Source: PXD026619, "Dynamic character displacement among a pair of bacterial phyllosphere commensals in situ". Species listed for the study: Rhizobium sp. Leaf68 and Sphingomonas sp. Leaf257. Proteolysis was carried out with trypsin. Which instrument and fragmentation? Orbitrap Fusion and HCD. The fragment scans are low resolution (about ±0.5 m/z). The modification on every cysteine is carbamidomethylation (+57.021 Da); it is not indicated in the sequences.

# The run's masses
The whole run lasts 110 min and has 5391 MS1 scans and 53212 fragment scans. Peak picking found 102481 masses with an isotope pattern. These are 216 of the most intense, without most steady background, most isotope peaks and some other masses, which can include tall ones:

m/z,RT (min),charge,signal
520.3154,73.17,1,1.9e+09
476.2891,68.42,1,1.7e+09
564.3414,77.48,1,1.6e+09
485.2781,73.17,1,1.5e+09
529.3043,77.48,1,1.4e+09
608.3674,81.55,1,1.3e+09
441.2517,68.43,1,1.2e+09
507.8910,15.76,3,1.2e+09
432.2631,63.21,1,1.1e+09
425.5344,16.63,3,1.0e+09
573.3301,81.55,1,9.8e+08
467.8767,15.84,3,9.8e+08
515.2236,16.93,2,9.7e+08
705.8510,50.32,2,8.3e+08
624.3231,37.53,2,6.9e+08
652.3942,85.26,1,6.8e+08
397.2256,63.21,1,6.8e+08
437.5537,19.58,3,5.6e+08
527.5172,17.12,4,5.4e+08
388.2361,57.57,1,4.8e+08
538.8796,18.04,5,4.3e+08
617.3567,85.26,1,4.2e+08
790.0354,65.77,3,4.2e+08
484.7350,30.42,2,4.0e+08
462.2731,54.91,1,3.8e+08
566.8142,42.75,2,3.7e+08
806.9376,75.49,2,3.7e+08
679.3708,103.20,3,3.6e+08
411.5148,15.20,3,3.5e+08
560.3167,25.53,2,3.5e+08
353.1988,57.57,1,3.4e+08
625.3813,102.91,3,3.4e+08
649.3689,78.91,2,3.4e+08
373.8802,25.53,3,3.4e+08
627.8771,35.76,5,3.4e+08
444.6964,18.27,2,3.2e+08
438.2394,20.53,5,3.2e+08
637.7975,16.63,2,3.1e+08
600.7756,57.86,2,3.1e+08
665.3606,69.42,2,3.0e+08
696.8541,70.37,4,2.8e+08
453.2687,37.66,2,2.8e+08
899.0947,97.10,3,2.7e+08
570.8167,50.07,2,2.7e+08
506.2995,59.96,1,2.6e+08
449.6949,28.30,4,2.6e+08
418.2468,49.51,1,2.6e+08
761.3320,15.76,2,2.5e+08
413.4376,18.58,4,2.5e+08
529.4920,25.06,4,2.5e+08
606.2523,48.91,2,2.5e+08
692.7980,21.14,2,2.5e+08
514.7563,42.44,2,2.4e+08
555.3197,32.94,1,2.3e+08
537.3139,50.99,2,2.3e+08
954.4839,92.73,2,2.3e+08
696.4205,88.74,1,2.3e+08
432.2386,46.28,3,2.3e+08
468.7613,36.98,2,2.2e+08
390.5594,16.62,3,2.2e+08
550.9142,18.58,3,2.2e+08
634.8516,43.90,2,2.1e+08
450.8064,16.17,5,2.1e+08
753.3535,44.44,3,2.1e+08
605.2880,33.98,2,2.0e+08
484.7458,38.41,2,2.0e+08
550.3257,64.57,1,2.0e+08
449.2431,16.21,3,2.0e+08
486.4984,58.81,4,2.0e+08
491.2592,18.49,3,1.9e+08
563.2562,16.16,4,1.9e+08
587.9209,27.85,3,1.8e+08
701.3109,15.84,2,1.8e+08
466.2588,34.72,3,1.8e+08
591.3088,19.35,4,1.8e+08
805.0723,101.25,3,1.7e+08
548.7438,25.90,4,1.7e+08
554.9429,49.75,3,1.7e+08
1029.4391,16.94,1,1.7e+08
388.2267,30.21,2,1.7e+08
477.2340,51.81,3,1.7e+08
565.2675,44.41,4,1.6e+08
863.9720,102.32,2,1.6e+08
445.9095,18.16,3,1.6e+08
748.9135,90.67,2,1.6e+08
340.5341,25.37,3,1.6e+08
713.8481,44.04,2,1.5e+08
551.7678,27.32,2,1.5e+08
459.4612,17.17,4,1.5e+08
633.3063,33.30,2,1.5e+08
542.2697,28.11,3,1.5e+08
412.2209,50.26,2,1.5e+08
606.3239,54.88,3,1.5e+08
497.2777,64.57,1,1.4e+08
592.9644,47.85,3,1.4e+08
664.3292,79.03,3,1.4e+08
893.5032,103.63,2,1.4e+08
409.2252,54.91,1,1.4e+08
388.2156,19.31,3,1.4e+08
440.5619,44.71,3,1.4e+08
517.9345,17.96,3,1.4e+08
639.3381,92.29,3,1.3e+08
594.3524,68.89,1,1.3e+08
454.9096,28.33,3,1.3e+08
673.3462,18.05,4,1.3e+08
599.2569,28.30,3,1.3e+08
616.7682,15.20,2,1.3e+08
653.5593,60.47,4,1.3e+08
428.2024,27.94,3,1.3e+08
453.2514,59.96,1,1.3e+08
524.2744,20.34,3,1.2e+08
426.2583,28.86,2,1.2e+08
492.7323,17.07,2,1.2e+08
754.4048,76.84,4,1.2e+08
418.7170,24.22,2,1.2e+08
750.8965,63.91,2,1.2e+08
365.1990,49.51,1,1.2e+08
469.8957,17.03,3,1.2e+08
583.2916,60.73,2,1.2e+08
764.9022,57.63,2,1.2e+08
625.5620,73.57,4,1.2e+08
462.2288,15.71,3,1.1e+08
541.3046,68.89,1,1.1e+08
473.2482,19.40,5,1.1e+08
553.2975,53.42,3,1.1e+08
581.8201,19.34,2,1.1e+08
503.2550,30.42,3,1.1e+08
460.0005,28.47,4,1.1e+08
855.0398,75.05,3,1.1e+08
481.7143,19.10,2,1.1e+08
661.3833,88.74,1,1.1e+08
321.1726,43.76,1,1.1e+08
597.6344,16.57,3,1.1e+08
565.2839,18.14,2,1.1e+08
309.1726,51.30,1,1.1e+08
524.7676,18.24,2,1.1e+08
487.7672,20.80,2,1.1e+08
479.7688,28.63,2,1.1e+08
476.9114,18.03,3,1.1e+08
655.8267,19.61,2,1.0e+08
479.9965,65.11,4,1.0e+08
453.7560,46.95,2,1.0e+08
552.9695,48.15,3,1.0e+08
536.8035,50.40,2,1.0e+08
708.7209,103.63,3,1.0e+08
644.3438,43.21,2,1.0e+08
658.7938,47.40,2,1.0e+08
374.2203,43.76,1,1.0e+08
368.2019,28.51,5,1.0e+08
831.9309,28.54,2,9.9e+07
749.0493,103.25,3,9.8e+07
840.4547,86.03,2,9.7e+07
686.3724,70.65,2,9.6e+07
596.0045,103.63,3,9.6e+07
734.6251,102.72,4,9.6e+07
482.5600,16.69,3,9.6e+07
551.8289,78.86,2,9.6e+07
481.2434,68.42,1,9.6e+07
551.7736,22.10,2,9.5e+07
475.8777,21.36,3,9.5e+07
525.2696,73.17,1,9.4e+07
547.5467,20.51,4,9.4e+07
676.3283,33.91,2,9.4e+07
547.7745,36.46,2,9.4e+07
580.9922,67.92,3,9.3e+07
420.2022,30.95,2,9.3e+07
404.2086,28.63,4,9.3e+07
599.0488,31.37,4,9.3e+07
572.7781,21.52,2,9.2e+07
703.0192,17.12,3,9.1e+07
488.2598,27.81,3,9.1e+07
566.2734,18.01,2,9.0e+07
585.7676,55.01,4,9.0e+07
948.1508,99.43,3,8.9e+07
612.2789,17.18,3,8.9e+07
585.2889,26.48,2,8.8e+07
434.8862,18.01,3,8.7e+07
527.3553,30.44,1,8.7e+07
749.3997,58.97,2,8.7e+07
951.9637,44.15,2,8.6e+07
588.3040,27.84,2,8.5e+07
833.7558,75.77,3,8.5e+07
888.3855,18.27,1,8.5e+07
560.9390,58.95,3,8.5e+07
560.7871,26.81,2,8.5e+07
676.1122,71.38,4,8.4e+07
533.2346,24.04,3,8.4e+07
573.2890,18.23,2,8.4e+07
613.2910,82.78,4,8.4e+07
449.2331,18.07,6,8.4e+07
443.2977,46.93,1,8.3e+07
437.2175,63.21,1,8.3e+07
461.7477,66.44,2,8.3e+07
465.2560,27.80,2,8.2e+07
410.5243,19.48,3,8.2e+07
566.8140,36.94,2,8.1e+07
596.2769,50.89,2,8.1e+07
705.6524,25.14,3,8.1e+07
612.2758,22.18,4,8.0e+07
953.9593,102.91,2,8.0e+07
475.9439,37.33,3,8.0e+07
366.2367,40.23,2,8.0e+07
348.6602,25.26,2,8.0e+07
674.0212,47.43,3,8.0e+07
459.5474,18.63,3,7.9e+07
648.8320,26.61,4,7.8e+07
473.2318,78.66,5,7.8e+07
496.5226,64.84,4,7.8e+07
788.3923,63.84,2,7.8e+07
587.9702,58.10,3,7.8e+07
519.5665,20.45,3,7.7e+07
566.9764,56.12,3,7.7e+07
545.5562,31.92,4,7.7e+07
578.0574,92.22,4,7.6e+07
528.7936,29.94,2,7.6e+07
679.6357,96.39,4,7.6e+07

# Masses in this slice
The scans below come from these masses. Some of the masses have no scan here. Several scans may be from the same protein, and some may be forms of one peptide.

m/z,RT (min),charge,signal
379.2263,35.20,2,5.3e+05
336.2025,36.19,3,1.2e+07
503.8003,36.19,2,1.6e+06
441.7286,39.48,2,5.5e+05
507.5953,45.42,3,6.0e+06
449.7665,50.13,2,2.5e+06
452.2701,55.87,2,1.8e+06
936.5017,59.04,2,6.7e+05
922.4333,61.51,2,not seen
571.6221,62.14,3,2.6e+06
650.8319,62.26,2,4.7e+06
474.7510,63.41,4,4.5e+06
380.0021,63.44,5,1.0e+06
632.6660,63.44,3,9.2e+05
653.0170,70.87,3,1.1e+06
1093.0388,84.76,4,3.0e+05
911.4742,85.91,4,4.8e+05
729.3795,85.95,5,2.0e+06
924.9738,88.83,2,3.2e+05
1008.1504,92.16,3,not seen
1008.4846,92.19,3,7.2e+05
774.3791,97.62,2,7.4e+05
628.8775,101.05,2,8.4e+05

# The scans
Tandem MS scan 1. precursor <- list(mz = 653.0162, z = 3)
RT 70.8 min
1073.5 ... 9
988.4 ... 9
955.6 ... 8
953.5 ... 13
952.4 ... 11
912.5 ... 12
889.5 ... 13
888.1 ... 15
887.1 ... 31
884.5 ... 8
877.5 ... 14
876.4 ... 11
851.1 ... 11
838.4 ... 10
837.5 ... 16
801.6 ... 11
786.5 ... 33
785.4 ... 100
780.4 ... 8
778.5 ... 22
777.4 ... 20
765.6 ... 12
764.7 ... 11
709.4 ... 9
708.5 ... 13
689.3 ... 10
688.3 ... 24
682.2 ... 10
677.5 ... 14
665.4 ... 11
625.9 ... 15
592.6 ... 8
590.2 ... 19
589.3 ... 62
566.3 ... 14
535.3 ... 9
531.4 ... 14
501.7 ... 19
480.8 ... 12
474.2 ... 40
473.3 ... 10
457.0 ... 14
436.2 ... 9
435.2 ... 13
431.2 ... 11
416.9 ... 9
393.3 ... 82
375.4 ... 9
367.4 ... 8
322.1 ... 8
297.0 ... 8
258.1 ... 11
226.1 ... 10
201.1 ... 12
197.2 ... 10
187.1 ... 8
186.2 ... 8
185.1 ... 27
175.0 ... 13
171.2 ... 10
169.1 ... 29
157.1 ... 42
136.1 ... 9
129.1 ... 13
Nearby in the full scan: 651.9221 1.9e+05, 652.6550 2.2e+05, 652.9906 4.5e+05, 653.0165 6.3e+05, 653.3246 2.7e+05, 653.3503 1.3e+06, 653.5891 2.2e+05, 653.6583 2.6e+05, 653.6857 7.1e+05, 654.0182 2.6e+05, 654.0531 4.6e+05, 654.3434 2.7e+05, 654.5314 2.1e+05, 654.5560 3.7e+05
Marked peaks: 157.1 is a2 or y1-H2O, 175.0 is y1, 185.1 is b2, 393.3 is y7 2+, 474.2 is y4, 501.7 is b10 2+, 589.3 is y5, 590.2 is y5 isotope, 592.6 is y11 2+, 688.3 is y6, 689.3 is y6 isotope, 785.4 is y7, 786.5 is y7 isotope, 884.5 is y8, 887.1 is y17 2+, 889.5 is b9, 955.6 is y9, 1073.5 is b11
Potential peptides:
  ALGPAVQHDIAVPVDAMPR (99%)
Protein: FAD-binding oxidoreductase (HKX05_17010, A0ABX1ULN4, Sphingomonas sanguinis)

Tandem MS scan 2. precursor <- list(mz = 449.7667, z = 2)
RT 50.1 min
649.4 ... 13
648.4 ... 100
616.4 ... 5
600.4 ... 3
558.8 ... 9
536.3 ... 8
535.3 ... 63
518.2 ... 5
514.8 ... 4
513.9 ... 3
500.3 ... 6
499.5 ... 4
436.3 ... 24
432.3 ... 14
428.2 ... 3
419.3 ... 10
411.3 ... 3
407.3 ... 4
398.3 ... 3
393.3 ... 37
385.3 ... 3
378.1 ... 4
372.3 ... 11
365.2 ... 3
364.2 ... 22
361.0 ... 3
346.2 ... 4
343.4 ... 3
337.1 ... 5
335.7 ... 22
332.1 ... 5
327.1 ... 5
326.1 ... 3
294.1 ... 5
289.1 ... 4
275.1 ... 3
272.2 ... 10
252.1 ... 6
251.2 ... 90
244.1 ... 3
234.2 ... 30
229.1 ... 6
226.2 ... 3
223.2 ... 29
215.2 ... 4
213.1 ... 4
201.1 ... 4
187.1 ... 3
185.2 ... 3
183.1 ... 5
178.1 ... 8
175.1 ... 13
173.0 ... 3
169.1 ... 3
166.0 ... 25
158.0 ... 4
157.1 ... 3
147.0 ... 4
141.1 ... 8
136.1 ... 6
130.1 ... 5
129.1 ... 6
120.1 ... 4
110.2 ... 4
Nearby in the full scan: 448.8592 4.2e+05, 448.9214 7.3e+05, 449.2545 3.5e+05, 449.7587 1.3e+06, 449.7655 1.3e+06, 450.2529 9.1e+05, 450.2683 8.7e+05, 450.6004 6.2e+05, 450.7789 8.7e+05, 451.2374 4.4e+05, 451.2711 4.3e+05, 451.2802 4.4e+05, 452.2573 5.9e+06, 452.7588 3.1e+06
Marked peaks: 120.1 is Imm-F, 175.1 is y1, 223.2 is a2, 234.2 is b2-NH3, 251.2 is b2, 272.2 is y3-NH3, 289.1 is y3, 346.2 is b3-H2O, 364.2 is b3, 365.2 is b3 isotope, 393.3 is y7 2+, 419.3 is y4-NH3, 436.3 is y4, 518.2 is y5-NH3, 535.3 is y5, 536.3 is y5 isotope, 648.4 is y6
Potential peptides:
  LHLVFGGR (99%)
Protein: DUF4170 domain-containing protein (N4G62_05365, A0ABU5LNF2, Sphingomonas sanguinis)

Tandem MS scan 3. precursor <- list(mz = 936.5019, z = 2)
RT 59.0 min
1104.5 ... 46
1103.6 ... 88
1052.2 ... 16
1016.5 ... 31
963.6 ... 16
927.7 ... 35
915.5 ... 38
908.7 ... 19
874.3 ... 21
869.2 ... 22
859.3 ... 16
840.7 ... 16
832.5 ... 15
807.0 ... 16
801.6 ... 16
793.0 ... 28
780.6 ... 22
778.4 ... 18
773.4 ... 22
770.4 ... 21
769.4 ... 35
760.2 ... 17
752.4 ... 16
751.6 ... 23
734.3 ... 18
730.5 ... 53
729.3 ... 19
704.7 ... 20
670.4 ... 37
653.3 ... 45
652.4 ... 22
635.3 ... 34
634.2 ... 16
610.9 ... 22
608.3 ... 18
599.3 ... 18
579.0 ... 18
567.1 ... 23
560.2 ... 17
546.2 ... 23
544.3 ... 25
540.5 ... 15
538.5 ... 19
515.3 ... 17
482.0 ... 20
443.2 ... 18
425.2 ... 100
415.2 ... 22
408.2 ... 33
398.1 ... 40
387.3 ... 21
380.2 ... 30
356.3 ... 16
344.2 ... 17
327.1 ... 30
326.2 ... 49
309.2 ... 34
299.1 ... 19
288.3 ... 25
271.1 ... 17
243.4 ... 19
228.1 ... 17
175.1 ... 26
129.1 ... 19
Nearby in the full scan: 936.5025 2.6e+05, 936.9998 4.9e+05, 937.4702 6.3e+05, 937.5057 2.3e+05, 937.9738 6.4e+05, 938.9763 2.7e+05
Marked peaks: 175.1 is y1, 243.4 is b3, 271.1 is y2-NH3, 288.3 is y2, 326.2 is b4-H2O, 344.2 is b4, 387.3 is y3, 415.2 is a5, 425.2 is b5-H2O, 443.2 is b5, 515.3 is y4, 652.4 is b8-H2O, 653.3 is b8-NH3, 670.4 is b8, 730.5 is y7, 752.4 is b9-NH3, 769.4 is b9, 770.4 is b9 isotope, 801.6 is y8, 915.5 is y9, 927.7 is parent-H2O 2+, 1016.5 is y10, 1103.6 is y11, 1104.5 is y11 isotope
Potential peptides:
  GNATVGGLVSTNAGGTQVLR (99%)
Protein: FAD-binding oxidoreductase (HKX05_17010, A0ABX1ULN4, Sphingomonas sanguinis)

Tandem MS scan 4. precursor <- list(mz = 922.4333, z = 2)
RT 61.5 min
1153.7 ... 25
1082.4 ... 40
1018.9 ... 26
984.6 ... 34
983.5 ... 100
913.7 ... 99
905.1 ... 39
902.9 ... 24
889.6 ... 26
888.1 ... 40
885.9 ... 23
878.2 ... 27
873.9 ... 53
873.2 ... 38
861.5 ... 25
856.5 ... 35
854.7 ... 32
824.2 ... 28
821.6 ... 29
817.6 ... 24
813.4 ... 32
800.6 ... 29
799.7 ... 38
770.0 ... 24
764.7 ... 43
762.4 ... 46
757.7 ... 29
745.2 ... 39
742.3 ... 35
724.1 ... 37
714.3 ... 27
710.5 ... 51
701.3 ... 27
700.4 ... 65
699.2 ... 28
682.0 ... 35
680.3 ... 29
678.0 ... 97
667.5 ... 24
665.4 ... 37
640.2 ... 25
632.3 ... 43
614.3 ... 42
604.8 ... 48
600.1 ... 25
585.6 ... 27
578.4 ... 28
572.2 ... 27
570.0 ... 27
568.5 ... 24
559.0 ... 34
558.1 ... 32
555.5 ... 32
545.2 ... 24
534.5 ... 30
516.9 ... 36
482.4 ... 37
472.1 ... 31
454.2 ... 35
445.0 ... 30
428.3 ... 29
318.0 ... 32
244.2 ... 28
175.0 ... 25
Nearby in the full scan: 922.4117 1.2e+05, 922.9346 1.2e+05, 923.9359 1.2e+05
Marked peaks: 175.0 is y1 or a2, 318.0 is b3, 472.1 is b5-H2O, 568.5 is y10-H2O 2+, 678.0 is y12 2+, 700.4 is y5, 701.3 is y5 isotope, 762.4 is b8, 770.0 is b15 2+, 813.4 is y6, 821.6 is y15 2+, 861.5 is b9, 913.7 is parent-H2O 2+, 983.5 is y8, 984.6 is y8 isotope, 1082.4 is y9, 1153.7 is y10
Potential peptides:
  SDDATSNAVGLLHQEMR (98%)
Protein: Methylenetetrahydrofolate--tRNA-(uracil-5-)-methyltransferase TrmFO (trmFO, A0ABU5LR78, Sphingomonas sanguinis)

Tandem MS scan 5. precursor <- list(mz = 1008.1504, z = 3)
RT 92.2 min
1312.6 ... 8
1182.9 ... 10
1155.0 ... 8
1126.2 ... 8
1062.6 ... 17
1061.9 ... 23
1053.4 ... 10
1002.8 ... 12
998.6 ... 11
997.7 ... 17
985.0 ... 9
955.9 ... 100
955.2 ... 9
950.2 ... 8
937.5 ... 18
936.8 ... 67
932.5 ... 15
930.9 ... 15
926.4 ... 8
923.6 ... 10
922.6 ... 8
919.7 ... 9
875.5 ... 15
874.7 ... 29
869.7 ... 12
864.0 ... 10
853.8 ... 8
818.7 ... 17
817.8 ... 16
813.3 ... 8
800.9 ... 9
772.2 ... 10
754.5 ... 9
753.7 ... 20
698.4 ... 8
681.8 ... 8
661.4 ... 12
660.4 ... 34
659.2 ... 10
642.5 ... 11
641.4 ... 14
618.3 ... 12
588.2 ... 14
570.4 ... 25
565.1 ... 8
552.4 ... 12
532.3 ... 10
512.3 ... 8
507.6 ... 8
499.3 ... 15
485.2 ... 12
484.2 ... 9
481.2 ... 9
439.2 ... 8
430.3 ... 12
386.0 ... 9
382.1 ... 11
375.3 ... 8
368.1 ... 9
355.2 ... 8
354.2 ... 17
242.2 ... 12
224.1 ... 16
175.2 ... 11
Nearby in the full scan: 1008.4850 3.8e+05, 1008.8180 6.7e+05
Marked peaks: 175.2 is y1, 375.3 is y3, 382.1 is b5-H2O, 439.2 is b6-H2O, 588.2 is b7, 659.2 is b8, 660.4 is y6, 661.4 is y6 isotope, 698.4 is b9-H2O, 817.8 is y14 2+, 874.7 is y15 2+, 922.6 is y8, 932.5 is y16 2+, 936.8 is y26 3+, 937.5 is b19 2+, 955.9 is y27 3+, 997.7 is y17 2+, 1061.9 is y18 2+, 1182.9 is y21 2+, 1312.6 is y24 2+
Potential peptides:
  ASGPSGMAGGQQMDLEAERQVFDLATVTR (99%)
Protein: Farnesyl-diphosphate synthase (NS258_15780, A0A147HSG2, Sphingomonas sanguinis)

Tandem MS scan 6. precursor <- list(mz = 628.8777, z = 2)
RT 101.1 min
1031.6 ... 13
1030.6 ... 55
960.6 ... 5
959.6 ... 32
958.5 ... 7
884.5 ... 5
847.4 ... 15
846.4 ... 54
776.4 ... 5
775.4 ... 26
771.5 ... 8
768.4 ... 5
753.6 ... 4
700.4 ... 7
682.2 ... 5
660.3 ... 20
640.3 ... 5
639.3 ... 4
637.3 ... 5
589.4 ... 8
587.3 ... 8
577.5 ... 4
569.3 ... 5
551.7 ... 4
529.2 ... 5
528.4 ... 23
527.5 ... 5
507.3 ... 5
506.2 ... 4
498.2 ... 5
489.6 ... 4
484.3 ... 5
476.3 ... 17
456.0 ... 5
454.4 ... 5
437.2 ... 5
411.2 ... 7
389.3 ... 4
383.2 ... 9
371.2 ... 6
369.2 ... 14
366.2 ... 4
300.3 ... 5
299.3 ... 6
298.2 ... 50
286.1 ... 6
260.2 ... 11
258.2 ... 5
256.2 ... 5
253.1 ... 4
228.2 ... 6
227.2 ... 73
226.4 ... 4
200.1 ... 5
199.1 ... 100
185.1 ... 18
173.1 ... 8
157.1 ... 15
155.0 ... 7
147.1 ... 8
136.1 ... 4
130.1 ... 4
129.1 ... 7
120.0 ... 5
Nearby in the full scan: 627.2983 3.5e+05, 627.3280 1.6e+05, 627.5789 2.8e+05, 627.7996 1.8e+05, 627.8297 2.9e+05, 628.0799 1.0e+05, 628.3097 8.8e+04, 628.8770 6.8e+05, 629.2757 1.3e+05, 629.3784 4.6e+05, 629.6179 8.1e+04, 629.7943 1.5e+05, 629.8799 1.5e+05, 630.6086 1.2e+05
Marked peaks: 129.1 is y1-H2O, 147.1 is y1, 199.1 is a2, 227.2 is b2, 260.2 is y2, 298.2 is b3, 371.2 is y3-H2O, 383.2 is a4, 389.3 is y3, 411.2 is b4, 454.4 is a5, 476.3 is y4, 589.4 is y5, 660.3 is y6, 775.4 is y7, 776.4 is y7 isotope, 846.4 is y8, 847.4 is y8 isotope, 959.6 is y9, 960.6 is y9 isotope, 1030.6 is y10, 1031.6 is y10 isotope
Potential peptides:
  LLALADALSEIK (99%)
Protein: Thymidine kinase (tdk, A0ABU5LQN2, Sphingomonas sanguinis)

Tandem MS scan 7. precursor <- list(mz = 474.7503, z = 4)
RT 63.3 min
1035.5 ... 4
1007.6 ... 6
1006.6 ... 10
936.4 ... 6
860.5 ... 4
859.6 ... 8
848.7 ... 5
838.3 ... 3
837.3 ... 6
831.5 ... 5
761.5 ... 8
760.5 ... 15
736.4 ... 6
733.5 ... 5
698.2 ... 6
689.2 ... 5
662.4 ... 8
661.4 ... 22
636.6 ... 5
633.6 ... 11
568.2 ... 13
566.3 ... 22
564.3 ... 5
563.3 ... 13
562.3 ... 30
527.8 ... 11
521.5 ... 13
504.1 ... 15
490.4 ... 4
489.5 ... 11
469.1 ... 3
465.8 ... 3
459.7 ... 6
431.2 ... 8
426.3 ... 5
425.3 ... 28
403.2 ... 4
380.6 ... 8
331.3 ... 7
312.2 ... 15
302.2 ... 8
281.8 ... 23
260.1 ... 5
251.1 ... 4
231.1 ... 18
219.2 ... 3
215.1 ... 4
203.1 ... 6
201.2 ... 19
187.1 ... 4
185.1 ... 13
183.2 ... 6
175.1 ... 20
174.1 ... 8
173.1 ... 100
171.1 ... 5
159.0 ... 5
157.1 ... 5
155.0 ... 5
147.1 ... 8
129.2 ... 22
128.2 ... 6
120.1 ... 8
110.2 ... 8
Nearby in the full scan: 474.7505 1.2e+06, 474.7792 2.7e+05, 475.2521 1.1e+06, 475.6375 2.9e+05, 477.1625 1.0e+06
Marked peaks: 110.2 is Imm-H, 120.1 is Imm-F, 173.1 is a2, 175.1 is y1, 183.2 is b2-H2O, 201.2 is b2, 281.8 is y4 2+, 312.2 is y2, 403.2 is a4, 425.3 is y3, 426.3 is y3 isotope, 431.2 is b4, 489.5 is y12 3+, 504.1 is y8 2+, 527.8 is y13 3+, 562.3 is y4, 563.3 is y4 isotope, 566.3 is y14 3+, 568.2 is y9 2+, 633.6 is y10 2+, 661.4 is y5, 662.4 is y5 isotope, 733.5 is y12 2+, 736.4 is b13 2+, 760.5 is y6, 761.5 is y6 isotope, 859.6 is y7, 860.5 is y7 isotope, 1006.6 is y8, 1007.6 is y8 isotope
Potential peptides:
  TVDDAEMKFVVVHLHR (99%)
Protein: DUF4170 domain-containing protein (N4G62_05365, A0ABU5LNF2, Sphingomonas sanguinis)

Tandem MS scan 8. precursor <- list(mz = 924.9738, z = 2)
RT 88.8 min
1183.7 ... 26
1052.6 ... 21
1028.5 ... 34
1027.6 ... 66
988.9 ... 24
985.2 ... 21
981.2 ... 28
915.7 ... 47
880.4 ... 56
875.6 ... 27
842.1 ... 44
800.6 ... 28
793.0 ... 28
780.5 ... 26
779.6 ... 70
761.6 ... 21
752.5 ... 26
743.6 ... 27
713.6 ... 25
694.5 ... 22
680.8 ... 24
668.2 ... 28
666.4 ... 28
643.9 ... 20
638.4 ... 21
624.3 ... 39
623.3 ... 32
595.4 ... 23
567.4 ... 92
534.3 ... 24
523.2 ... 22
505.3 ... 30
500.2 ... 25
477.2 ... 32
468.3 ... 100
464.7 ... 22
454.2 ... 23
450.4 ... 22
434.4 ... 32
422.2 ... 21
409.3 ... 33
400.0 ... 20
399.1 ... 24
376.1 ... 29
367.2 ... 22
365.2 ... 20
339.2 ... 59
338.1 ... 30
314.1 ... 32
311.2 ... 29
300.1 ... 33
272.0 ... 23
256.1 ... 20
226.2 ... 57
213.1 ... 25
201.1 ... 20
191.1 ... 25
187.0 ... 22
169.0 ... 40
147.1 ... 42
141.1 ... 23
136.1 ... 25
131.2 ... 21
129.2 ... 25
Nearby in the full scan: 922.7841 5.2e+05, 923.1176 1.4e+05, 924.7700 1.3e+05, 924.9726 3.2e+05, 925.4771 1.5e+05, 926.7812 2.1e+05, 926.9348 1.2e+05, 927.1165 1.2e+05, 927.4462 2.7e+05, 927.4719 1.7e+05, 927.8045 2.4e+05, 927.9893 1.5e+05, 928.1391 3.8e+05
Marked peaks: 129.2 is y1-H2O, 136.1 is Imm-Y, 141.1 is a2, 147.1 is y1, 169.0 is b2, 226.2 is b3, 311.2 is a4, 339.2 is b4, 434.4 is y4, 450.4 is b5-H2O, 468.3 is b5, 505.3 is y5, 567.4 is b6, 638.4 is a7, 666.4 is b7, 668.2 is y6, 880.4 is y8, 915.7 is parent-H2O 2+, 1027.6 is y9, 1028.5 is y9 isotope, 1183.7 is y11
Potential peptides:
  PAGLEVVGVFPDYASAEK (99%)
Protein: DUF4170 domain-containing protein (N4G62_05365, A0ABU5LNF2, Sphingomonas sanguinis)

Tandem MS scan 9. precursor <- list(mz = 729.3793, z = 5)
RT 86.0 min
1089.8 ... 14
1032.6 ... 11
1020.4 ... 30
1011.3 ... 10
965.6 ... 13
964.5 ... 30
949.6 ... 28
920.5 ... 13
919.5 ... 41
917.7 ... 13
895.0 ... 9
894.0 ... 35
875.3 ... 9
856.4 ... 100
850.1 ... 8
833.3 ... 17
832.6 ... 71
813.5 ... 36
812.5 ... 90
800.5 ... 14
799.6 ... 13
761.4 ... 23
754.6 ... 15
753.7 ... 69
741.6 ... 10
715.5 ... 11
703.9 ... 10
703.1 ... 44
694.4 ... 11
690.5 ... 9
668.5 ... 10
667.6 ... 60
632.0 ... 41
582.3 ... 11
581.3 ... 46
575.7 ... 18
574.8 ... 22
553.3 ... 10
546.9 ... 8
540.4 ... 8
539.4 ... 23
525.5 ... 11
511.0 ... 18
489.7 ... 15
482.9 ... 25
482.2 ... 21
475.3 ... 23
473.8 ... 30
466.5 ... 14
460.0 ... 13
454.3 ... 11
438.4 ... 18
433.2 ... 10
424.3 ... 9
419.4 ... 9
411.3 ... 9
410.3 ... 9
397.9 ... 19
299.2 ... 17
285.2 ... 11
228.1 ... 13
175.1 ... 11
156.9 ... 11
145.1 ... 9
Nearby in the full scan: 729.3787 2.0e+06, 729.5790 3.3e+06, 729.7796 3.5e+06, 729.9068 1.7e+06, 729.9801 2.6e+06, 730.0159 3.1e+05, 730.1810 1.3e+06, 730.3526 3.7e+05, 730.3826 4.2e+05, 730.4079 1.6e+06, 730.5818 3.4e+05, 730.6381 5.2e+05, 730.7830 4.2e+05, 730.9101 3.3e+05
Marked peaks: 145.1 is a2, 175.1 is y1, 475.3 is y8 2+, 482.2 is b5, 482.9 is b11 2+, 511.0 is y9 2+, 539.4 is b12 2+, 553.3 is a6, 574.8 is b13 2+, 581.3 is b6, 582.3 is b6 isotope, 632.0 is y11 2+, 667.6 is y12 2+, 703.1 is y13 2+, 715.5 is y6, 753.7 is y14 2+, 761.4 is y22 3+, 812.5 is y7, 813.5 is y7 isotope, 832.6 is y24 3+, 856.4 is y25 3+, 875.3 is b10-H2O or b28 3+, 894.0 is y26 3+, 919.5 is b19 2+, 949.6 is y8, 964.5 is b11, 965.6 is b11 isotope
Potential peptides:
  GDTHAVPAGSALAVDRDGFSGGVTAALEAHPNITIVR (99%)
Protein: Methylenetetrahydrofolate--tRNA-(uracil-5-)-methyltransferase TrmFO (trmFO, A0ABU5LR78, Sphingomonas sanguinis)

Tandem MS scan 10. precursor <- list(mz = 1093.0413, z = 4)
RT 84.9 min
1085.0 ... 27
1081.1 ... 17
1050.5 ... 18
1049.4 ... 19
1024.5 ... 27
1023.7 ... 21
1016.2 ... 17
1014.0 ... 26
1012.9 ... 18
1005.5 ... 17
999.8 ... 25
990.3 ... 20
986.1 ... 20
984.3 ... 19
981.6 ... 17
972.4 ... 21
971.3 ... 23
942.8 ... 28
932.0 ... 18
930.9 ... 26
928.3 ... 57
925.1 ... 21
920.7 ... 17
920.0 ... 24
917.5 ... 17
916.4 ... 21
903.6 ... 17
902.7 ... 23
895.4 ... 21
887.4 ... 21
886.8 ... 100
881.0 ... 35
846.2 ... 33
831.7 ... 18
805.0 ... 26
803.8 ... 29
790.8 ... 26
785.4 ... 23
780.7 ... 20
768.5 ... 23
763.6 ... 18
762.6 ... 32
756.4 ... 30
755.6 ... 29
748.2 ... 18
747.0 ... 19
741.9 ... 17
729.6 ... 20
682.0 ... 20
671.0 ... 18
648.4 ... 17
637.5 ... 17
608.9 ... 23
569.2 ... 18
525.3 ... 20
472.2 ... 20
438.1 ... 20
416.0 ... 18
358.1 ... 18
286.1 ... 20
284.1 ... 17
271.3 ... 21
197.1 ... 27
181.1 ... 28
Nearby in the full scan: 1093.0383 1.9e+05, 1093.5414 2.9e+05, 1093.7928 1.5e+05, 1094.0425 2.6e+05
Marked peaks: no ion series assigned
Potential peptides: no confident match

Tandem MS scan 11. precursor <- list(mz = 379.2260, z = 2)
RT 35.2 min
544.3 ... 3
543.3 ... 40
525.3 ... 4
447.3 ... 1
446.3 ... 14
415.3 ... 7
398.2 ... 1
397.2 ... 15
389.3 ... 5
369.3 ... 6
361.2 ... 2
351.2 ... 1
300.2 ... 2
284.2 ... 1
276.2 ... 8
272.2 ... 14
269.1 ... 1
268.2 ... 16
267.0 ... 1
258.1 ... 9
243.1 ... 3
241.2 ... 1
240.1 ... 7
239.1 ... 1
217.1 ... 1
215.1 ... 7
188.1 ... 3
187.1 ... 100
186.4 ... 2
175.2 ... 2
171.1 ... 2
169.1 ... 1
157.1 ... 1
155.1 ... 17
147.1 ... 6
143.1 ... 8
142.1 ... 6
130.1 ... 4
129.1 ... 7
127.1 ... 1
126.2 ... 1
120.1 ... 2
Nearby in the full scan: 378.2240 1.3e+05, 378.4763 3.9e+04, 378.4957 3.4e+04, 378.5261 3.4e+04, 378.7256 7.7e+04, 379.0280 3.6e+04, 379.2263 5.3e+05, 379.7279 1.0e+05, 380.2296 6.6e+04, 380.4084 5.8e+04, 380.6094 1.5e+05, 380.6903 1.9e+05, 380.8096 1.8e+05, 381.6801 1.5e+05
Marked peaks: 129.1 is y1-H2O, 147.1 is y1, 187.1 is a2, 215.1 is b2, 258.1 is y2-H2O, 272.2 is y5 2+, 276.2 is y2, 369.3 is b4, 389.3 is y3, 446.3 is y4, 447.3 is y4 isotope, 525.3 is y5-H2O, 543.3 is y5, 544.3 is y5 isotope
Potential peptides:
  TIPGLEK (90%)
Protein: Methylenetetrahydrofolate--tRNA-(uracil-5-)-methyltransferase TrmFO (trmFO, A0ABU5LR78, Sphingomonas sanguinis)

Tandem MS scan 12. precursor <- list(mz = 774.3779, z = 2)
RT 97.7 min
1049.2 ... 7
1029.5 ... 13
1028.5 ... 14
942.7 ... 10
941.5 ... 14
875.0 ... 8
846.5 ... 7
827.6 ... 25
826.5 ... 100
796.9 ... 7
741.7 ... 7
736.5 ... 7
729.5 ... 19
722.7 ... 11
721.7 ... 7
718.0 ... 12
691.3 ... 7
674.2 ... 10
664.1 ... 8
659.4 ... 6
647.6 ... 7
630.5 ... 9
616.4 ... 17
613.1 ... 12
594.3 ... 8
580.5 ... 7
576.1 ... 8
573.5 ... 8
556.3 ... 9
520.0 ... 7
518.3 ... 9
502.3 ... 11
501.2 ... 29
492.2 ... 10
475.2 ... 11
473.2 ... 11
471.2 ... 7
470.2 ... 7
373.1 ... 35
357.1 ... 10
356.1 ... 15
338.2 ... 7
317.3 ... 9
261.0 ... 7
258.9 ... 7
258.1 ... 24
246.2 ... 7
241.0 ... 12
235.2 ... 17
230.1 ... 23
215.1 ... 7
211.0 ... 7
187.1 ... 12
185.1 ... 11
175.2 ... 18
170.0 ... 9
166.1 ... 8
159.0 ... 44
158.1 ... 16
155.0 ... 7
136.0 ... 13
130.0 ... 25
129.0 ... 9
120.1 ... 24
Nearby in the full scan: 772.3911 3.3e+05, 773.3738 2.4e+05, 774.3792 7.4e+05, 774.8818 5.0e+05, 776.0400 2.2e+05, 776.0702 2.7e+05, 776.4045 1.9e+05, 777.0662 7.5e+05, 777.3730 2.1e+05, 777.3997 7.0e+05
Marked peaks: 120.1 is Imm-F, 158.1 is y1-NH3, 175.2 is y1, 230.1 is a2, 246.2 is y2, 258.1 is b2, 317.3 is y3, 373.1 is b3, 471.2 is y9 2+, 492.2 is a4, 501.2 is y5, 616.4 is y6, 729.5 is y7, 826.5 is y8, 827.6 is y8 isotope, 941.5 is y9, 1028.5 is y10
Potential peptides:
  WADFSDPLDAIAAR (99%)
Protein: J domain-containing protein (HKX05_12805, A0A147INC0, Sphingomonas sanguinis)

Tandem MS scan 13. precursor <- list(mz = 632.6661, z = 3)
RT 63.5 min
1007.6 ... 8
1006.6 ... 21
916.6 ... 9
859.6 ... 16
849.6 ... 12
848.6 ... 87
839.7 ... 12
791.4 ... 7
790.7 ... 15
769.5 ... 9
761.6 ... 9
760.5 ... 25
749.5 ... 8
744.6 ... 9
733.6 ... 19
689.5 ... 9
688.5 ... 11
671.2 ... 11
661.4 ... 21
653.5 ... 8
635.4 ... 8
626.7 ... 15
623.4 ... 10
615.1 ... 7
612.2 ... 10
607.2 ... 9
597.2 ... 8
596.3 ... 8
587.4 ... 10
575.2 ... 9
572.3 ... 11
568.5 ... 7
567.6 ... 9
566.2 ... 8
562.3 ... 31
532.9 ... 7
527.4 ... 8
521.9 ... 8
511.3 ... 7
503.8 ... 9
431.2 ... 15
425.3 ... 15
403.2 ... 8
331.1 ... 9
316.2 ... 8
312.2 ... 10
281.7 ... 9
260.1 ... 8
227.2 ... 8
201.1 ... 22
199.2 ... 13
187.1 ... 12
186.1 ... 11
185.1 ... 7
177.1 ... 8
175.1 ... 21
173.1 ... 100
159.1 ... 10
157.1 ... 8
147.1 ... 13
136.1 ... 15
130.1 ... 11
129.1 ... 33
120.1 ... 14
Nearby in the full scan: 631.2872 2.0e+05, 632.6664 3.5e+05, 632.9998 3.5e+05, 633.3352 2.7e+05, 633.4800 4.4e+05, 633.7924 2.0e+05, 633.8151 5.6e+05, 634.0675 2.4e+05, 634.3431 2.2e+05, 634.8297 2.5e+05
Same neutral mass as scan 7, at another charge and at about the same time. The peaks in common include scan 7's y4 2+, y5, y6, y7, y8, y8 2+, y12 2+ and y14 3+.
Marked peaks: 120.1 is Imm-F, 173.1 is a2, 175.1 is y1, 201.1 is b2, 281.7 is y4 2+, 312.2 is y2, 316.2 is b3, 403.2 is a4, 425.3 is y3, 431.2 is b4, 503.8 is y8 2+, 562.3 is y4, 566.2 is y14 3+, 626.7 is parent-H2O 3+, 661.4 is y5, 733.6 is y12 2+, 760.5 is y6, 761.6 is y6 isotope, 791.4 is y13 2+, 848.6 is y14 2+, 859.6 is y7, 1006.6 is y8, 1007.6 is y8 isotope
Potential peptides:
  TVDDAEMKFVVVHLHR (99%)
Protein: DUF4170 domain-containing protein (N4G62_05365, A0ABU5LNF2, Sphingomonas sanguinis)

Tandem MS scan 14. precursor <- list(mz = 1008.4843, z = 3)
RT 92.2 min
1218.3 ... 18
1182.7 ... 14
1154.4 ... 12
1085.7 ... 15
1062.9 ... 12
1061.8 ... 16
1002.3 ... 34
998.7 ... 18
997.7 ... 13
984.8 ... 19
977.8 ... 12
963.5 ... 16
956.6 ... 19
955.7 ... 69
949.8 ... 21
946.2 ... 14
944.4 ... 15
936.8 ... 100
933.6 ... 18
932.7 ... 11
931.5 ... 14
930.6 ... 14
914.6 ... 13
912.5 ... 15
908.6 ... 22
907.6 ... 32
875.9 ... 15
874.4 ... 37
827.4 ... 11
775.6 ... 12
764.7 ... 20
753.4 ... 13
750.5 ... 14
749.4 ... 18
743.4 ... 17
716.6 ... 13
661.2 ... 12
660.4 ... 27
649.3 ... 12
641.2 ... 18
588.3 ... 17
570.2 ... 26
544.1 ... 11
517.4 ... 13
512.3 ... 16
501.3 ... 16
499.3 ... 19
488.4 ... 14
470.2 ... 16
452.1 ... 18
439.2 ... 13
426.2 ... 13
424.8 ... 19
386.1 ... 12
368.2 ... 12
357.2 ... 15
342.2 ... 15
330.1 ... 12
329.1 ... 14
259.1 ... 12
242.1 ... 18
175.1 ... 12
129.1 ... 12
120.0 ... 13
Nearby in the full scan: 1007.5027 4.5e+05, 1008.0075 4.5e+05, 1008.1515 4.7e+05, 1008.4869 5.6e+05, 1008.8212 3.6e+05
Marked peaks: 120.0 is Imm-F, 175.1 is y1, 259.1 is y2-NH3, 357.2 is y3-H2O, 439.2 is b6-H2O, 570.2 is b7-H2O, 588.3 is b7, 641.2 is b8-H2O, 660.4 is y6, 661.2 is y6 isotope, 753.4 is y13 2+, 775.6 is y7, 874.4 is y15 2+, 936.8 is y26 3+, 955.7 is y27 3+, 984.8 is y28 3+, 997.7 is y17 2+, 1002.3 is parent-H2O 3+, 1061.8 is y18 2+, 1154.4 is y20 2+, 1182.7 is y21 2+, 1218.3 is y22 2+
Potential peptides:
  ASGPSGMAGGQQMDLEAERQVFDLATVTR with an M+1 precursor (90%)
Protein: Farnesyl-diphosphate synthase (NS258_15780, A0A147HSG2, Sphingomonas sanguinis)

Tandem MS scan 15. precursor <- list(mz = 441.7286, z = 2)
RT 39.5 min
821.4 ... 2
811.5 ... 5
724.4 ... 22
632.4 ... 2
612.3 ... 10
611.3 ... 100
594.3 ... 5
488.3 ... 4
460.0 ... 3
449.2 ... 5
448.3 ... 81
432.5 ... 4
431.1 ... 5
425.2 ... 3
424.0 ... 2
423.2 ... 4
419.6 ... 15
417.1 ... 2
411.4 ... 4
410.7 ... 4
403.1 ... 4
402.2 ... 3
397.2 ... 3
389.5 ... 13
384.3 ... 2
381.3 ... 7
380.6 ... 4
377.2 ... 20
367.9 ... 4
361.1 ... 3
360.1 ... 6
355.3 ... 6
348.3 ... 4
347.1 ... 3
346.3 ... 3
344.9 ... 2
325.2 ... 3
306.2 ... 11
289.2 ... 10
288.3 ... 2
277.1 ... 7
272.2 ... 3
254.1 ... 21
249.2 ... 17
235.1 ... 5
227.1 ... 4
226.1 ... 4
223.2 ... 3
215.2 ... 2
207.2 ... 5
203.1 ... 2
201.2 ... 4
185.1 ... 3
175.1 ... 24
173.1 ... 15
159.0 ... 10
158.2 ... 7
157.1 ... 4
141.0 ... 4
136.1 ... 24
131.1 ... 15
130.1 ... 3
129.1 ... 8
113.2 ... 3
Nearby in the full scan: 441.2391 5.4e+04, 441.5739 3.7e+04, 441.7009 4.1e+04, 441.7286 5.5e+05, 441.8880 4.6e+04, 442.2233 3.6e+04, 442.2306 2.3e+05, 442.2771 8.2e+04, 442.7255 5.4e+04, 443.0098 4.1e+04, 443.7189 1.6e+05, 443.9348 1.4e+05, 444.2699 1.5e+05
Marked peaks: 131.1 is a2, 136.1 is Imm-Y, 141.0 is b2-H2O, 157.1 is y1-H2O, 158.2 is y1-NH3, 159.0 is b2, 175.1 is y1, 254.1 is b3-H2O, 272.2 is b3, 288.3 is y2-H2O, 289.2 is y2-NH3, 306.2 is y2, 360.1 is y3-NH3, 377.2 is y3, 448.3 is y4, 449.2 is y4 isotope, 488.3 is b5-H2O, 594.3 is y5-NH3, 611.3 is y5, 612.3 is y5 isotope, 724.4 is y6, 811.5 is y7
Potential peptides:
  ASLYAAMR (99%)
Protein: Farnesyl-diphosphate synthase (NS258_15780, A0A147HSG2, Sphingomonas sanguinis)

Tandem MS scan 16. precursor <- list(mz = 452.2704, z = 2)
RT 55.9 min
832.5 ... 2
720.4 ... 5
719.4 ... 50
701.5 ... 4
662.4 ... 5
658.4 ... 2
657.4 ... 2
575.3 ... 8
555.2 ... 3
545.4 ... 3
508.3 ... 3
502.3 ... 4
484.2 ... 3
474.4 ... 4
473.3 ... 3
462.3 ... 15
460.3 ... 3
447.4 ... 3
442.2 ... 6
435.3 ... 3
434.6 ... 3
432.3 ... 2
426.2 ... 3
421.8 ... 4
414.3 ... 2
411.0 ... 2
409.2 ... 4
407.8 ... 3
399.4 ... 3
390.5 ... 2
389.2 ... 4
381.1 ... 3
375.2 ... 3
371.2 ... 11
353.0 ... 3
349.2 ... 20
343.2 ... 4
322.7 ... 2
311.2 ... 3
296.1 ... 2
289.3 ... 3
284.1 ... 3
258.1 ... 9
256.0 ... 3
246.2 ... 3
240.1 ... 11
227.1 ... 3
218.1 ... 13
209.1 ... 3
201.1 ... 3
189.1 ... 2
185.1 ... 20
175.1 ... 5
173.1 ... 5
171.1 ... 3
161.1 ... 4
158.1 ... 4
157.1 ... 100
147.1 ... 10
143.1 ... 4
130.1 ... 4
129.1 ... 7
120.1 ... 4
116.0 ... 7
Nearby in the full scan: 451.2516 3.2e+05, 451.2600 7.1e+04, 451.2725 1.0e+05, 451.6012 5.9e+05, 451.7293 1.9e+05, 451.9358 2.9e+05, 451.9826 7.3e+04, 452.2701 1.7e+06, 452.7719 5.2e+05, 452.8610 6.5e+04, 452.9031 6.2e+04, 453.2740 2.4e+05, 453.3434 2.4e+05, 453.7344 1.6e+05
Marked peaks: 129.1 is y1-H2O, 147.1 is y1, 157.1 is a2, 185.1 is b2, 201.1 is y2-NH3, 218.1 is y2, 311.2 is b4-H2O, 349.2 is y3, 442.2 is b5, 462.3 is y4, 575.3 is y5, 658.4 is a7, 662.4 is y6, 701.5 is y7-H2O, 719.4 is y7, 720.4 is y7 isotope, 832.5 is y8
Potential peptides:
  ALGSIIMAK (99%)
Protein: Methylenetetrahydrofolate--tRNA-(uracil-5-)-methyltransferase TrmFO (trmFO, A0ABU5LR78, Sphingomonas sanguinis)

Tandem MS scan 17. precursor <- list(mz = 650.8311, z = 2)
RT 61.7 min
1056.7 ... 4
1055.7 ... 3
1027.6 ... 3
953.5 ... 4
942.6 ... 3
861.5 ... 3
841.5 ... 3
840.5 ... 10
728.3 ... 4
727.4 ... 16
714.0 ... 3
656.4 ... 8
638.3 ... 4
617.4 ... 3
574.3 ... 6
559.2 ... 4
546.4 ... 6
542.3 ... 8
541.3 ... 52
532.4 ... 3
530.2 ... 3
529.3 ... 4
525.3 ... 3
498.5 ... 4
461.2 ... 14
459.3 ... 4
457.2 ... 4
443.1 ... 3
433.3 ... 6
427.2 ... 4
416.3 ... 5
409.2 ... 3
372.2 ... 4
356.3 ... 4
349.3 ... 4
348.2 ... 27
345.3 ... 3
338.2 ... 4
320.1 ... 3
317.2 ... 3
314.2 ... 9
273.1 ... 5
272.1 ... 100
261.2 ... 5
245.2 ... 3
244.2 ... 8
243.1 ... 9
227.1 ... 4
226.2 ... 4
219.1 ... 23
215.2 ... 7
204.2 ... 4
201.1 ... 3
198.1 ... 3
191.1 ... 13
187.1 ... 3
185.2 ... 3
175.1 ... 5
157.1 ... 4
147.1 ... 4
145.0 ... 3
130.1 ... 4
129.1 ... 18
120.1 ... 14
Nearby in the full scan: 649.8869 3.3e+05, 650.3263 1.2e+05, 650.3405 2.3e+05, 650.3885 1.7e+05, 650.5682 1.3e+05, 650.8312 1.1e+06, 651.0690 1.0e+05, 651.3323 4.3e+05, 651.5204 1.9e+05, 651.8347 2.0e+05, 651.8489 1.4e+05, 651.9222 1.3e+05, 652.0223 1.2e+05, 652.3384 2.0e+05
Marked peaks: 157.1 is y1-H2O, 175.1 is y1, 191.1 is a2, 201.1 is b2-H2O, 219.1 is b2, 272.1 is y2, 320.1 is a3, 348.2 is b3, 427.2 is y4-NH3, 433.3 is a4, 461.2 is b4, 541.3 is y5, 542.3 is y5 isotope, 546.4 is a5, 574.3 is b5, 617.4 is a6, 638.3 is y6-H2O, 656.4 is y6, 727.4 is y7, 728.3 is y7 isotope, 840.5 is y8, 841.5 is y8 isotope, 953.5 is y9
Potential peptides:
  FAELLADPGDPR (99%)
Protein: Farnesyl-diphosphate synthase (NS258_15780, A0A147HSG2, Sphingomonas sanguinis)

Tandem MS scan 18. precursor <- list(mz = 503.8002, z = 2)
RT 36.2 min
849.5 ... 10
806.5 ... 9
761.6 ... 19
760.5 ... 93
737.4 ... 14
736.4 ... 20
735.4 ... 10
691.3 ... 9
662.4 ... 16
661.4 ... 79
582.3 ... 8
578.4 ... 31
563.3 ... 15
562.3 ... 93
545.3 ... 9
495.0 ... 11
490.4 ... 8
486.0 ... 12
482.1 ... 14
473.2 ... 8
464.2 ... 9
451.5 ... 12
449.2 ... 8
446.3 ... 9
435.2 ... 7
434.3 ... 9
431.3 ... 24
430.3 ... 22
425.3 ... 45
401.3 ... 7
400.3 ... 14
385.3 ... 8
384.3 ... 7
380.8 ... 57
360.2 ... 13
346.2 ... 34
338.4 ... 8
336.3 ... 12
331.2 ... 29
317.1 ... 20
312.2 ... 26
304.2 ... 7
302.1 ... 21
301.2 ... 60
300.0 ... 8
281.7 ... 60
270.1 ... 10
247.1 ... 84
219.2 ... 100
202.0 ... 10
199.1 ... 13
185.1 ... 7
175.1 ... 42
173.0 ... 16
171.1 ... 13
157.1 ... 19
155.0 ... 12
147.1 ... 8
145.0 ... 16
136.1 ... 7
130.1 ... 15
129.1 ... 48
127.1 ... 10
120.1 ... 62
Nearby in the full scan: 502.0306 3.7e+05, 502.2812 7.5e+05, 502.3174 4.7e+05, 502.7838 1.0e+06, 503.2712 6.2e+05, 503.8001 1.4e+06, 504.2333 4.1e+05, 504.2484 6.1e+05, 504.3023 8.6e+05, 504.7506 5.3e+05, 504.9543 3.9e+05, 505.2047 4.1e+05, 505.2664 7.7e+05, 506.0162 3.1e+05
Compared with scan 7, this peptide measures about 889.39 Da lighter. Shared peaks include scan 7's y1, y2, y3, y4, y4 2+, y5 and y6.
Marked peaks: 157.1 is y1-H2O, 175.1 is y1, 219.2 is a2, 247.1 is b2, 281.7 is y4 2+, 312.2 is y2, 331.2 is y5 2+, 346.2 is b3, 380.8 is y6 2+, 425.3 is y3, 430.3 is y7 2+, 495.0 is parent-H2O 2+, 562.3 is y4, 563.3 is y4 isotope, 582.3 is b5, 661.4 is y5, 662.4 is y5 isotope, 760.5 is y6, 761.6 is y6 isotope
Potential peptides:
  FVVVHLHR (99%)
Protein: DUF4170 domain-containing protein (N4G62_05365, A0ABU5LNF2, Sphingomonas sanguinis)

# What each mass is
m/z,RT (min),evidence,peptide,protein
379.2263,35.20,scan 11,TIPGLEK,trmFO
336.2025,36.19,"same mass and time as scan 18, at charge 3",FVVVHLHR,DUF4170 domain-containing protein (A0ABU5LNF2)
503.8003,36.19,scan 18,FVVVHLHR,DUF4170 domain-containing protein (A0ABU5LNF2)
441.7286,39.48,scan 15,ASLYAAMR,Farnesyl-diphosphate synthase (A0A147HSG2)
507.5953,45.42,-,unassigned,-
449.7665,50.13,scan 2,LHLVFGGR,DUF4170 domain-containing protein (A0ABU5LNF2)
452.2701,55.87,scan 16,ALGSIIMAK,trmFO
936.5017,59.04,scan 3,GNATVGGLVSTNAGGTQVLR,FAD-binding oxidoreductase (A0ABX1ULN4)
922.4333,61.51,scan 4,SDDATSNAVGLLHQEMR,trmFO
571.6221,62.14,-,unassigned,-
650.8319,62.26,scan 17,FAELLADPGDPR,Farnesyl-diphosphate synthase (A0A147HSG2)
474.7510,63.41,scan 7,TVDDAEMKFVVVHLHR,DUF4170 domain-containing protein (A0ABU5LNF2)
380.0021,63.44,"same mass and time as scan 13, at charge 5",TVDDAEMKFVVVHLHR,DUF4170 domain-containing protein (A0ABU5LNF2)
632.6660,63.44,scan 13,TVDDAEMKFVVVHLHR,DUF4170 domain-containing protein (A0ABU5LNF2)
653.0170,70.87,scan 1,ALGPAVQHDIAVPVDAMPR,FAD-binding oxidoreductase (A0ABX1ULN4)
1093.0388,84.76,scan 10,unassigned,-
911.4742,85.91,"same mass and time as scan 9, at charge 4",GDTHAVPAGSALAVDRDGFSGGVTAALEAHPNITIVR,trmFO
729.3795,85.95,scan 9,GDTHAVPAGSALAVDRDGFSGGVTAALEAHPNITIVR,trmFO
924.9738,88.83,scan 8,PAGLEVVGVFPDYASAEK,DUF4170 domain-containing protein (A0ABU5LNF2)
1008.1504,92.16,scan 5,ASGPSGMAGGQQMDLEAERQVFDLATVTR,Farnesyl-diphosphate synthase (A0A147HSG2)
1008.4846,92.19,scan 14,ASGPSGMAGGQQMDLEAERQVFDLATVTR with an M+1 precursor,Farnesyl-diphosphate synthase (A0A147HSG2)
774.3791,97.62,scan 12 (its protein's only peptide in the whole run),WADFSDPLDAIAAR,J domain-containing protein (A0A147INC0) (rests on one peptide)
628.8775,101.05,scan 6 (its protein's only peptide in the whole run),LLALADALSEIK,tdk (rests on one peptide)

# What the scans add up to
- Scans 1 and 3: 2 peptides of FAD-binding oxidoreductase (HKX05_17010, A0ABX1ULN4, Sphingomonas sanguinis). These scans cover residues 143-162 and 344-362 of its 476 residues.
- Scans 2, 7, 8, 13 and 18: 4 peptides of DUF4170 domain-containing protein (N4G62_05365, A0ABU5LNF2, Sphingomonas sanguinis). These scans cover residues 4-11, 23-40 and 49-64 of its 71 residues.
- Scans 4, 9, 11 and 16: 4 peptides of Methylenetetrahydrofolate--tRNA-(uracil-5-)-methyltransferase TrmFO (trmFO, A0ABU5LR78, Sphingomonas sanguinis). These scans cover residues 59-121 and 298-304 of its 464 residues.
- Scans 5, 14, 15 and 17: 3 peptides of Farnesyl-diphosphate synthase (NS258_15780, A0A147HSG2, Sphingomonas sanguinis). These scans cover residues 23-42 and 152-180 of its 299 residues.